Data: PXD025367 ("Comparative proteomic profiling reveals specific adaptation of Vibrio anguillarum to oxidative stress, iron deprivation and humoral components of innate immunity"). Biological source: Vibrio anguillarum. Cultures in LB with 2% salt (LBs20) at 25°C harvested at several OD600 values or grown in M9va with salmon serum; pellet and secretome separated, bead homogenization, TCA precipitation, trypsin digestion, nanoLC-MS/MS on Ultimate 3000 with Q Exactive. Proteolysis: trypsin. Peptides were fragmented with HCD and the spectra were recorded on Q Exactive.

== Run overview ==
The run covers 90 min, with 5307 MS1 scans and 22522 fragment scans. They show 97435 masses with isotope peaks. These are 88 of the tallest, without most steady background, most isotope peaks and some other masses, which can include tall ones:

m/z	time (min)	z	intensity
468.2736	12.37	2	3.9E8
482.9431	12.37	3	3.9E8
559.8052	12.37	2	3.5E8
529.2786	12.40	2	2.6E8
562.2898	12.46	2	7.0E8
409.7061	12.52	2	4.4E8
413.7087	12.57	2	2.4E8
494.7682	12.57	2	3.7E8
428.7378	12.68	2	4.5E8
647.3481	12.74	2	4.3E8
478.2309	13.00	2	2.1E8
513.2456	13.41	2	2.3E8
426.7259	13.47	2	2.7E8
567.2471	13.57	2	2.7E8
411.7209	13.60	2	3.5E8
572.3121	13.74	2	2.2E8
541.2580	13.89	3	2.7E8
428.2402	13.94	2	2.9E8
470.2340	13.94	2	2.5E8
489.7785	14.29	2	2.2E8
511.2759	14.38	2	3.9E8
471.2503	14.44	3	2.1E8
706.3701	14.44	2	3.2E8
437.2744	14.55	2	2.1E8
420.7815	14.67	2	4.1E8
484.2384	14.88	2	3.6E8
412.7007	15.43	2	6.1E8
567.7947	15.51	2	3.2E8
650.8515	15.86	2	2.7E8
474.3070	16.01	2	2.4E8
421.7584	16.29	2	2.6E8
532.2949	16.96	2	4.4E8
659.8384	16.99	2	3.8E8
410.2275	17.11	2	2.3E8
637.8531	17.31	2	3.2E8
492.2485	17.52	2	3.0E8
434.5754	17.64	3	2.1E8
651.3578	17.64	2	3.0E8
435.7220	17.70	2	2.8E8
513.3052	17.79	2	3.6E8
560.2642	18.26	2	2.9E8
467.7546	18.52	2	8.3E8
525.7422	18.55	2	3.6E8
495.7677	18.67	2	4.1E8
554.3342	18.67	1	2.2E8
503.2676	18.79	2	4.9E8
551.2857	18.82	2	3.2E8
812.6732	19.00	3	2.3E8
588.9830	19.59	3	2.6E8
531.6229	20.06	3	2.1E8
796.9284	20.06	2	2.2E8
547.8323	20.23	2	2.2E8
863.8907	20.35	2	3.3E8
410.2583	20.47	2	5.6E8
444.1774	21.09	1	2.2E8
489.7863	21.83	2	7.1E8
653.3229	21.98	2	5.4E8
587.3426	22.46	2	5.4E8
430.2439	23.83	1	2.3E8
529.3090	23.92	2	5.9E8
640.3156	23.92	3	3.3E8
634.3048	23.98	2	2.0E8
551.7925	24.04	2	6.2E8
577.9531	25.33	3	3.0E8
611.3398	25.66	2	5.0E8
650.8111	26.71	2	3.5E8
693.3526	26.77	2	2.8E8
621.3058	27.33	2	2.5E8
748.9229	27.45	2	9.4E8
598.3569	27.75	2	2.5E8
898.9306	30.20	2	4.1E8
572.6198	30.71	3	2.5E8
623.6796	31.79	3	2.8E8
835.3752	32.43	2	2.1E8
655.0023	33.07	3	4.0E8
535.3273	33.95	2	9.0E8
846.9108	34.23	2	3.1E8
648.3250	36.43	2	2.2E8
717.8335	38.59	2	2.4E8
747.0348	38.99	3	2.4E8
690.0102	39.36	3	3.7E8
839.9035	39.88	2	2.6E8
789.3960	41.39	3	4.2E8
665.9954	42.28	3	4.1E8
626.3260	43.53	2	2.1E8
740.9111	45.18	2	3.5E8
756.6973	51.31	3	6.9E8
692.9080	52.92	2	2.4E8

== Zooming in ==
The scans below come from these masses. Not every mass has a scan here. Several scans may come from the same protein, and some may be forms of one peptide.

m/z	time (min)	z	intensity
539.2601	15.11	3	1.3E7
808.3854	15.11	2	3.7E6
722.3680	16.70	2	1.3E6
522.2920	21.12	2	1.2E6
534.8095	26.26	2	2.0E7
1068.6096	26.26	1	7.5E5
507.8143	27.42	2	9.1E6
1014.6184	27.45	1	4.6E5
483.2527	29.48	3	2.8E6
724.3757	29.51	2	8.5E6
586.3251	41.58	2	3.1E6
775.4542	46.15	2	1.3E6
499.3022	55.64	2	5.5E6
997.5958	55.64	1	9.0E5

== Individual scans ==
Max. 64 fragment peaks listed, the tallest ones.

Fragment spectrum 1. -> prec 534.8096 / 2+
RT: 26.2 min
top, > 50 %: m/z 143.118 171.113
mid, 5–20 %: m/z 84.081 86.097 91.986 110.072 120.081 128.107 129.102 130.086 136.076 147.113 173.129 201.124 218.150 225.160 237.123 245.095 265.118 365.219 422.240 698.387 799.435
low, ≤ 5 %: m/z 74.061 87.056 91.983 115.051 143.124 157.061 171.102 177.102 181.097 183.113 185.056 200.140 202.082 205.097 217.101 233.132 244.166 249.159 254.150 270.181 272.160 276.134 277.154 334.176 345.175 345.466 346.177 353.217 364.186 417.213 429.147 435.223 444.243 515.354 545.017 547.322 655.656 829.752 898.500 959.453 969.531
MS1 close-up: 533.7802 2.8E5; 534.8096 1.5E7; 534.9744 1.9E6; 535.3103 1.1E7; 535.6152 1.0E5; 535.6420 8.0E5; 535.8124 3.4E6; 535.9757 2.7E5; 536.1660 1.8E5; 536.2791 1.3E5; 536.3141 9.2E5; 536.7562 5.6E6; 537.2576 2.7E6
Peak assignments:
147.113 → y1 +K
218.150 → y2 +A
365.219 → y3 +F
422.240 → y4 +G
698.387 → y6 +YL
799.435 → y7 +T
898.500 → y8 +V
171.113 → b2 +VA
270.181 → b3 +V
129.102 → y1-H2O
130.086 → y1-NH3
200.140 → y2-H2O
201.124 → y2-NH3
353.217 → b4-H2O
143.118 → a2
177.102 → int. GF-CO
205.097 → int. GF
237.123 → int. TY-CO
249.159 → int. YL-CO
254.150 → int. AVT-H2O
265.118 → int. TY
272.160 → int. AVT
276.134 → int. GFA
277.154 → int. YL
334.176 → int. YLG
346.177 → int. VTY-H2O
364.186 → int. VTY
435.223 → int. AVTY
74.061 → Imm-T
84.081 → Imm-K-NH3
86.097 → Imm-L/I
120.081 → Imm-F
136.076 → Imm-Y
Top hit: VAVTYLGFAK (confident, 99%)
From: Pyruvate kinase (pykF, A0A289G957)

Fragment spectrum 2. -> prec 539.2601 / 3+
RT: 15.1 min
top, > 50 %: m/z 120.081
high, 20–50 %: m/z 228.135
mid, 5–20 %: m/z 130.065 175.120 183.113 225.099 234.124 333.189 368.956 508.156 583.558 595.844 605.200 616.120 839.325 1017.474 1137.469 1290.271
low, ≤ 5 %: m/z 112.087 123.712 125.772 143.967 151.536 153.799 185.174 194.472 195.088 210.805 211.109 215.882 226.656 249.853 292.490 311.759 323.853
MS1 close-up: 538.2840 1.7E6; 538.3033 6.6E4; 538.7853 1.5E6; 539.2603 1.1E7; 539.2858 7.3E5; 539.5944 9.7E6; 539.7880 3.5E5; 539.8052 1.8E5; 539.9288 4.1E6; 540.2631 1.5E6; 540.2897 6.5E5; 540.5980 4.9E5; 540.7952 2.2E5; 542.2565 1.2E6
Peak assignments:
175.120 → y1 +R
333.189 → y3 +GT
228.135 → b2 +LN
1017.474 → b9
211.109 → b2-NH3
195.088 → int. HG
225.099 → int. SH
112.087 → Imm-R-NH3
120.081 → Imm-F
Top hit: LNFSHGDFVEHGTR (probable, 90%)
From: Pyruvate kinase (pykF, A0A289G957)

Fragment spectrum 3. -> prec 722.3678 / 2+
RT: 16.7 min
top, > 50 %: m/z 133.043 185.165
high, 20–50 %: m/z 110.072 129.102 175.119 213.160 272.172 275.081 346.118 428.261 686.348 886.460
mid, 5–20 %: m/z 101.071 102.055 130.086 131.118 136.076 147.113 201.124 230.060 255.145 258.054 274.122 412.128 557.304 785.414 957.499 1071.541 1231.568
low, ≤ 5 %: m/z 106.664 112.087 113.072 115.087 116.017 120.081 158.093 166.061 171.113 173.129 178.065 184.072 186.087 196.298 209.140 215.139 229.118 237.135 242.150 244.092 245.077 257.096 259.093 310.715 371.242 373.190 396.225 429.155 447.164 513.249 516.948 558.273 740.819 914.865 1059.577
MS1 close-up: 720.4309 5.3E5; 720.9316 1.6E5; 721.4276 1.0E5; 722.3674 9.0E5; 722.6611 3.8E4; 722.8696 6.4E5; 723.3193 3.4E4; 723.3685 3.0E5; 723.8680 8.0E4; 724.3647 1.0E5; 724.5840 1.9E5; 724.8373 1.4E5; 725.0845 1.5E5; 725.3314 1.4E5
Peak assignments:
175.119 → y1 +R
272.172 → y2 +P
371.242 → y3 +V
428.261 → y4 +G
557.304 → y5 +E
686.348 → y6 +E
785.414 → y7 +V
886.460 → y8 +T
957.499 → y9 +A
1071.541 → y10 +N
1231.568 → y11 +C[Carbamidomethyl]
213.160 → b2 +VL
373.190 → b3 +C[Carbamidomethyl]
558.273 → b5 +NA
158.093 → y1-NH3
255.145 → y2-NH3
185.165 → a2
173.129 → int. TV-CO
186.087 → int. NA
201.124 → int. TV
229.118 → int. VE
259.093 → int. EE
274.122 → int. LC[Carbamidomethyl]
275.081 → int. C[Carbamidomethyl]N
346.118 → int. C[Carbamidomethyl]NA
447.164 → int. C[Carbamidomethyl]NAT
102.055 → Imm-E
112.087 → Imm-R-NH3
133.043 → Imm-C(cam)
Top hit: VLC[Carbamidomethyl]NATVEEGVPR (confident, 99%)
From: Ribonuclease PH (rph, A0AAW4B2F6)

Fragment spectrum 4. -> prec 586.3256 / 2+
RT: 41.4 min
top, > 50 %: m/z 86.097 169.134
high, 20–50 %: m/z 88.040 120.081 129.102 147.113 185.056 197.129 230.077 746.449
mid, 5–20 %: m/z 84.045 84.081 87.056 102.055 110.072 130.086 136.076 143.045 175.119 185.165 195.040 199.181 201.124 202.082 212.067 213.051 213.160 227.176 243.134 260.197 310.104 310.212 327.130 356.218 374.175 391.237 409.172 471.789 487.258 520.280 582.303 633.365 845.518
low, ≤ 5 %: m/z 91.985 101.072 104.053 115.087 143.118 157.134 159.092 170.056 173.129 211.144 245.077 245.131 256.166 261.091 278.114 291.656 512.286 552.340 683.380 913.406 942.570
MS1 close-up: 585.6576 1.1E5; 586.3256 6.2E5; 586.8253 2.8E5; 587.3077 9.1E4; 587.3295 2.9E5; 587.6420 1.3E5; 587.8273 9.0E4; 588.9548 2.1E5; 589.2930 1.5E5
Peak assignments:
147.113 → y1 +K
260.197 → y2 +L
391.237 → y3 +M
520.280 → y4 +E
633.365 → y5 +I
746.449 → y6 +L
845.518 → y7 +V
942.570 → y8 +P
471.789 → y8^2
230.077 → b2 +DN
327.130 → b3 +P
129.102 → y1-H2O
130.086 → y1-NH3
212.067 → b2-H2O
213.051 → b2-NH3
310.104 → b3-NH3
409.172 → b4-NH3
88.040 → a1
202.082 → a2
169.134 → int. PV-CO
185.165 → int. VL-CO
197.129 → int. PV
199.181 → int. LI-CO
213.160 → int. VL
227.176 → int. LI
243.134 → int. IE
245.131 → int. ML
261.091 → int. EM
310.212 → int. PVL
356.218 → int. LIE
374.175 → int. IEM
487.258 → int. LIEM
552.340 → int. PVLIE
683.380 → int. PVLIEM
84.045 → Imm-E-H2O
84.081 → Imm-K-NH3
86.097 → Imm-L/I
87.056 → Imm-N
102.055 → Imm-E
104.053 → Imm-M
Top hit: DNPVLIEMLK (confident, 99%)
From: DJ-1 family protein (DYL72_04220, A0A289GCF1)

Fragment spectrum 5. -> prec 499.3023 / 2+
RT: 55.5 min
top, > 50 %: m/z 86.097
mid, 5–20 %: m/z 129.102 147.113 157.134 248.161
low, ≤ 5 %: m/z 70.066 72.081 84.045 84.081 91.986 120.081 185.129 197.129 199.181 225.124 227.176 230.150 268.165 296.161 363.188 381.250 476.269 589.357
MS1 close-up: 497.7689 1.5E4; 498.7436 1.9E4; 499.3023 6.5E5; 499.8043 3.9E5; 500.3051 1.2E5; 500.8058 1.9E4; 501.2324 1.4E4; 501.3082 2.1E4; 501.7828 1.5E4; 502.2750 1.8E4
Peak assignments:
147.113 → y1 +K
248.161 → y2 +T
363.188 → y3 +D
476.269 → y4 +L
589.357 → y5 +L
225.124 → b2 +[Gln->pyro-Glu]-QL
296.161 → b3 +A
129.102 → y1-H2O
230.150 → y2-H2O
84.045 → a1
197.129 → a2
268.165 → a3
157.134 → int. LA-CO
185.129 → int. LA
199.181 → int. IL-CO
227.176 → int. IL
84.081 → Imm-K-NH3
86.097 → Imm-L/I
Top hit: [Gln->pyro-Glu]-QLAILLDTK (confident, 99%)
From: Pyruvate kinase (pykF, A0A289G957)

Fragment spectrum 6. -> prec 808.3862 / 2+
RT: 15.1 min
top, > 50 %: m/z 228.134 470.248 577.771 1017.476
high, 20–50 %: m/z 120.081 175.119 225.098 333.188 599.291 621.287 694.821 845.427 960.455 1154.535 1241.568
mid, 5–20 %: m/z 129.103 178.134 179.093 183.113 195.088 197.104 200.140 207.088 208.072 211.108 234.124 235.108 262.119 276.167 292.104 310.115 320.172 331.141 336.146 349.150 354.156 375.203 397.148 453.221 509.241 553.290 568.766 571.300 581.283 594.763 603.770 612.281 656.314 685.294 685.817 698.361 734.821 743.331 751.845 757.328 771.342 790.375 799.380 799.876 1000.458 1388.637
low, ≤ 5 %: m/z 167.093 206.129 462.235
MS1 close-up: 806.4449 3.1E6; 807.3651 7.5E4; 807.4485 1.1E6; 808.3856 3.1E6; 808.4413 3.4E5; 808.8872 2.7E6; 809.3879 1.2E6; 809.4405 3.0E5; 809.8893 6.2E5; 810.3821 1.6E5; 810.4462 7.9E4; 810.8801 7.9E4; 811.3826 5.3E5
Same neutral mass as scan 2, in a different charge state and at about the same time. The peaks in common include scan 2's b2, b9, y1 and y3.
Peak assignments:
175.119 → y1 +R
276.167 → y2 +T
333.188 → y3 +G
470.248 → y4 +H
698.361 → y6 +VE
845.427 → y7 +F
960.455 → y8 +D
1154.535 → y10 +HG
577.771 → y10^2
1241.568 → y11 +S
621.287 → y11^2
1388.637 → y12 +F
694.821 → y12^2
751.845 → y13^2 +N
228.134 → b2 +LN
375.203 → b3 +F
462.235 → b4 +S
599.291 → b5 +H
656.314 → b6 +G
771.342 → b7 +D
1017.476 → b9 +FV
509.241 → b9^2
453.221 → y4-NH3
568.766 → y10-H2O^2
612.281 → y11-H2O^2
685.817 → y12-H2O^2
743.331 → y13-NH3^2
211.108 → b2-NH3
581.283 → b5-H2O
1000.458 → b9-NH3
200.140 → a2
571.300 → a5
799.380 → p-H2O^2
799.876 → p-NH3^2
167.093 → int. HG-CO
195.088 → int. HG
197.104 → int. SH-CO
207.088 → int. SH-H2O
225.098 → int. SH
234.124 → int. NF-CO
235.108 → int. FS
262.119 → int. NF
310.115 → int. HGD
331.141 → int. NFS-H2O
349.150 → int. NFS
397.148 → int. SHGD
120.081 → Imm-F
Top hit: LNFSHGDFVEHGTR (confident, 99%)
From: Pyruvate kinase (pykF, A0A289G957)

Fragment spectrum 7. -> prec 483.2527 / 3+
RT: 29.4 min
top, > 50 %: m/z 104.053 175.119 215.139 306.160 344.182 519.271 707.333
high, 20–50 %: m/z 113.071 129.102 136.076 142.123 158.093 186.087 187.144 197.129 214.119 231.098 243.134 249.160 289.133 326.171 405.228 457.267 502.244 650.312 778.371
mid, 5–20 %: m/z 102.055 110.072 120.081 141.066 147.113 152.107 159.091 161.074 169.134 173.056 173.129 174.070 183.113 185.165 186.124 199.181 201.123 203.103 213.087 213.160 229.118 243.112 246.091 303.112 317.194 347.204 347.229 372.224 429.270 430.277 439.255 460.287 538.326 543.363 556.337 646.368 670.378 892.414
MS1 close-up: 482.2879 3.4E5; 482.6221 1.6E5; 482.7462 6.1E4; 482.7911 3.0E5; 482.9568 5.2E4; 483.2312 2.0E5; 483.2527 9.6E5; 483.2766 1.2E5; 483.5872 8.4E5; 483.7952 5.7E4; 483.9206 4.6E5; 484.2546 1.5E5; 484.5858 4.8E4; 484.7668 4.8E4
Peak assignments:
175.119 → y1 +R
306.160 → y2 +M
405.228 → y3 +V
519.271 → y4 +N
650.312 → y5 +M
707.333 → y6 +G
778.371 → y7 +A
892.414 → y8 +N
215.139 → b2 +LT
344.182 → b3 +E
457.267 → b4 +L
556.337 → b5 +V
670.378 → b6 +N
158.093 → y1-NH3
289.133 → y2-NH3
502.244 → y4-NH3
197.129 → b2-H2O
326.171 → b3-H2O
439.255 → b4-H2O
538.326 → b5-H2O
187.144 → a2
429.270 → a4
185.165 → int. LV-CO
186.087 → int. NA
186.124 → int. VN-CO
203.103 → int. TE-CO
213.087 → int. TE-H2O
213.160 → int. LV
214.119 → int. VN
231.098 → int. TE
243.134 → int. EL
246.091 → int. MN
303.112 → int. GMN
102.055 → Imm-E
104.053 → Imm-M
Top hit: LTELVNAGMNVMR (confident, 99%)
From: Pyruvate kinase (pykF, A0A289G957)

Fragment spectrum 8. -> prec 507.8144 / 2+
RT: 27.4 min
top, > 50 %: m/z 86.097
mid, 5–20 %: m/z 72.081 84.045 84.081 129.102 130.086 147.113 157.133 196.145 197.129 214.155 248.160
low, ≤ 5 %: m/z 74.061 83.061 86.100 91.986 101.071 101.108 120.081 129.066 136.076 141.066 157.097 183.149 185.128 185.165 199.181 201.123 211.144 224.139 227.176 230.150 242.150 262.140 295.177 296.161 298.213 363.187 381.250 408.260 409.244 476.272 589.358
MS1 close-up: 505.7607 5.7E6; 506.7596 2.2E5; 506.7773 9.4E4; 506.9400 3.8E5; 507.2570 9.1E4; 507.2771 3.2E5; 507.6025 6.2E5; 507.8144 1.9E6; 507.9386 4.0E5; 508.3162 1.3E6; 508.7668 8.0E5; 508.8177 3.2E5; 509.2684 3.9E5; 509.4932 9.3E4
Compared with scan 5, the neutral mass is about 17.02 Da heavier. The peaks in common include that scan's y1, y2, y3, y4 and y5. Moved by the same mass: scan 5's b2 to 242.150.
Peak assignments:
147.113 → y1 +K
248.160 → y2 +T
363.187 → y3 +D
476.272 → y4 +L
589.358 → y5 +L
242.150 → b2 +QL
129.102 → y1-H2O
130.086 → y1-NH3
230.150 → y2-H2O
224.139 → b2-H2O
296.161 → b3-NH3
408.260 → b4-H2O
409.244 → b4-NH3
101.071 → a1
214.155 → a2
157.133 → int. LA-CO
185.128 → int. LA
199.181 → int. IL-CO
227.176 → int. IL
298.213 → int. LAI
74.061 → Imm-T
84.045 → Imm-Q-NH3
84.081 → Imm-K-NH3
86.097 → Imm-L/I
101.108 → Imm-K
Top hit: QLAILLDTK (confident, 99%)
From: Pyruvate kinase (pykF, A0A289G957)

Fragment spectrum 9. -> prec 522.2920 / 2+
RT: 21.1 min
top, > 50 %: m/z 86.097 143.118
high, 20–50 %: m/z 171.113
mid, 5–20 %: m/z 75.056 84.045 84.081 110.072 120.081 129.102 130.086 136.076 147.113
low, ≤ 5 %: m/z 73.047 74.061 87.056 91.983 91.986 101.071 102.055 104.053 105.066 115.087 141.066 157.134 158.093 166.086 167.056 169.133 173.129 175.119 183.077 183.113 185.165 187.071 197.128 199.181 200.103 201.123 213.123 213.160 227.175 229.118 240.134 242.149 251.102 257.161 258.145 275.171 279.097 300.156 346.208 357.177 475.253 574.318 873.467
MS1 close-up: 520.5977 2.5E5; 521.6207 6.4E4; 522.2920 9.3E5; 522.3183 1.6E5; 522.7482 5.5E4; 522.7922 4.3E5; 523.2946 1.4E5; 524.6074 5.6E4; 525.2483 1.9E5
Peak assignments:
147.113 → y1 +K
275.171 → y2 +Q
346.208 → y3 +A
475.253 → y4 +E
574.318 → y5 +V
873.467 → y8 +ADI
171.113 → b2 +GI
242.149 → b3 +A
357.177 → b4 +D
129.102 → y1-H2O
130.086 → y1-NH3
257.161 → y2-H2O
258.145 → y2-NH3
143.118 → a2
185.165 → int. IV-CO
187.071 → int. AD
200.103 → int. AQ
201.123 → int. DI-CO
213.160 → int. IV
229.118 → int. DI
300.156 → int. IAD
84.045 → Imm-E-H2O
84.081 → Imm-K-NH3
86.097 → Imm-L/I
101.071 → Imm-Q
102.055 → Imm-E
Top hit: GIADIVEAQK (confident, 99%)
From: Ribonuclease PH (rph, A0AAW4B2F6)

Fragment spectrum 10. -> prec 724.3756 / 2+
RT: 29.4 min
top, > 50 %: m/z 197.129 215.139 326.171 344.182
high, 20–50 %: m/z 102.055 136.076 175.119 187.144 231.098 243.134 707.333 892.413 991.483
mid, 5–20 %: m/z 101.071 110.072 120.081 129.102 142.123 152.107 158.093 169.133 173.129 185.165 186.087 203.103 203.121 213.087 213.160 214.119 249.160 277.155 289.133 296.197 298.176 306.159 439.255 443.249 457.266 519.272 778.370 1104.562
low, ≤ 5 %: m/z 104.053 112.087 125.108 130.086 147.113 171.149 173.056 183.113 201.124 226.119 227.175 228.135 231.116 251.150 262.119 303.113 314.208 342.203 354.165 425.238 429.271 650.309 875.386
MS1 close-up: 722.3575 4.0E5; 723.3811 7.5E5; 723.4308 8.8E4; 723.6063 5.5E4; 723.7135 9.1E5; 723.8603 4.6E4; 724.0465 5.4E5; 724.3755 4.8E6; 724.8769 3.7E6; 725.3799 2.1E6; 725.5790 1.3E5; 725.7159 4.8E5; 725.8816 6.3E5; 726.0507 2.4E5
Same neutral mass as scan 7, in a different charge state and at about the same time. The peaks in common include that scan's b4, y1, y2, y4, y5, y6, y7 and y8.
Peak assignments:
175.119 → y1 +R
306.159 → y2 +M
519.272 → y4 +NV
650.309 → y5 +M
707.333 → y6 +G
778.370 → y7 +A
892.413 → y8 +N
991.483 → y9 +V
1104.562 → y10 +L
215.139 → b2 +LT
344.182 → b3 +E
457.266 → b4 +L
158.093 → y1-NH3
289.133 → y2-NH3
875.386 → y8-NH3
197.129 → b2-H2O
326.171 → b3-H2O
439.255 → b4-H2O
187.144 → a2
429.271 → a4
185.165 → int. LV-CO
186.087 → int. NA
203.103 → int. TE-CO
203.121 → int. VM-CO
213.087 → int. TE-H2O
213.160 → int. LV
214.119 → int. VN
231.098 → int. TE
231.116 → int. VM
243.134 → int. EL
303.113 → int. GMN
342.203 → int. ELV
443.249 → int. TELV
102.055 → Imm-E
104.053 → Imm-M
112.087 → Imm-R-NH3
Top hit: LTELVNAGMNVMR (confident, 99%)
From: Pyruvate kinase (pykF, A0A289G957)

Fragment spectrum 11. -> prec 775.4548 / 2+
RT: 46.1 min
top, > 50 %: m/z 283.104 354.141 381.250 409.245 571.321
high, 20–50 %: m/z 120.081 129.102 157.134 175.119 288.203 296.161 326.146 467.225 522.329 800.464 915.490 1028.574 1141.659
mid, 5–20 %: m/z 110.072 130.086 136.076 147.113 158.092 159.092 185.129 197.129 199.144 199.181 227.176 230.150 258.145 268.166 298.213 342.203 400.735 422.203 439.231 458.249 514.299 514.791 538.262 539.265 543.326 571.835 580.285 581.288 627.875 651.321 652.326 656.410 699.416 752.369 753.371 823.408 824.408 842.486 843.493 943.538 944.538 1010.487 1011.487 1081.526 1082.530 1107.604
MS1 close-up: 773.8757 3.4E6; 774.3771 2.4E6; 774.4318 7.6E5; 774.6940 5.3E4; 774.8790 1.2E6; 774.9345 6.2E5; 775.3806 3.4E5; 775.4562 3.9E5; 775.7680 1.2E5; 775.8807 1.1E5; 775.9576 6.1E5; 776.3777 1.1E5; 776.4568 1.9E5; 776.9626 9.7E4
Against scan 5, this peptide measures about 552.30 Da heavier. The peaks in common include scan 5's b3. Shifted by that mass: scan 5's y1 to 699.416 (y6 here), y2 to 800.464 (y7 here), y3 to 915.490 (y8 here), y4 to 1028.574 (y9 here), y5 to 1141.659 (y10 here).
Peak assignments:
175.119 → y1 +R
288.203 → y2 +I
514.299 → y4 +PE
571.321 → y5 +G
699.416 → y6 +K
800.464 → y7 +T
400.735 → y7^2
915.490 → y8 +D
458.249 → y8^2
1028.574 → y9 +L
514.791 → y9^2
1141.659 → y10 +L
627.875 → y11^2 +I
296.161 → b3 +[Gln->pyro-Glu]-QLA
409.245 → b4 +I
522.329 → b5 +L
158.092 → y1-NH3
197.129 → a2
268.166 → a3
381.250 → a4
298.213 → int. LAI
342.203 → int. LLD
Top hit: [Gln->pyro-Glu]-QLAILLDTKGPEIR (confident, 99%)
From: Pyruvate kinase (pykF, A0A289G957)
Probably co-isolated: LASGLYTWLPTGLR/2 at m/z 774.44, with b2 185.129, y5 543.326, y6 656.410, y7 842.486, y8 943.538

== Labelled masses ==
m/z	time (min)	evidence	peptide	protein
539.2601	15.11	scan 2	LNFSHGDFVEHGTR	pykF
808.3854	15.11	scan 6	LNFSHGDFVEHGTR	pykF
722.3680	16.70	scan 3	VLC[Carbamidomethyl]NATVEEGVPR	rph
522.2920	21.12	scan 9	GIADIVEAQK	rph
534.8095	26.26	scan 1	VAVTYLGFAK	pykF
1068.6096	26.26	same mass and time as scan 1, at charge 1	VAVTYLGFAK	pykF
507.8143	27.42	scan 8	QLAILLDTK	pykF
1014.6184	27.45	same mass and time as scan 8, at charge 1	QLAILLDTK	pykF
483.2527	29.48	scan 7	LTELVNAGMNVMR	pykF
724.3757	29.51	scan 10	LTELVNAGMNVMR	pykF
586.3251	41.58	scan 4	DNPVLIEMLK	DJ-1 family protein (A0A289GCF1)
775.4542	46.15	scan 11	[Gln->pyro-Glu]-QLAILLDTKGPEIR	pykF
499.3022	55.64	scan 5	[Gln->pyro-Glu]-QLAILLDTK	pykF
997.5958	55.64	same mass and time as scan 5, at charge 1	[Gln->pyro-Glu]-QLAILLDTK	pykF

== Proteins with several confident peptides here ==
- Scans 1, 2, 5, 6, 7, 8, 10 and 11: 5 peptides of Pyruvate kinase (pykF, A0A289G957). These scans cover residues 20-46, 60-73 and 106-115 of its 470 residues.
- Scans 3 and 9: 2 peptides of Ribonuclease PH (rph, A0AAW4B2F6). These scans cover residues 37-49 and 224-233 of its 238 residues.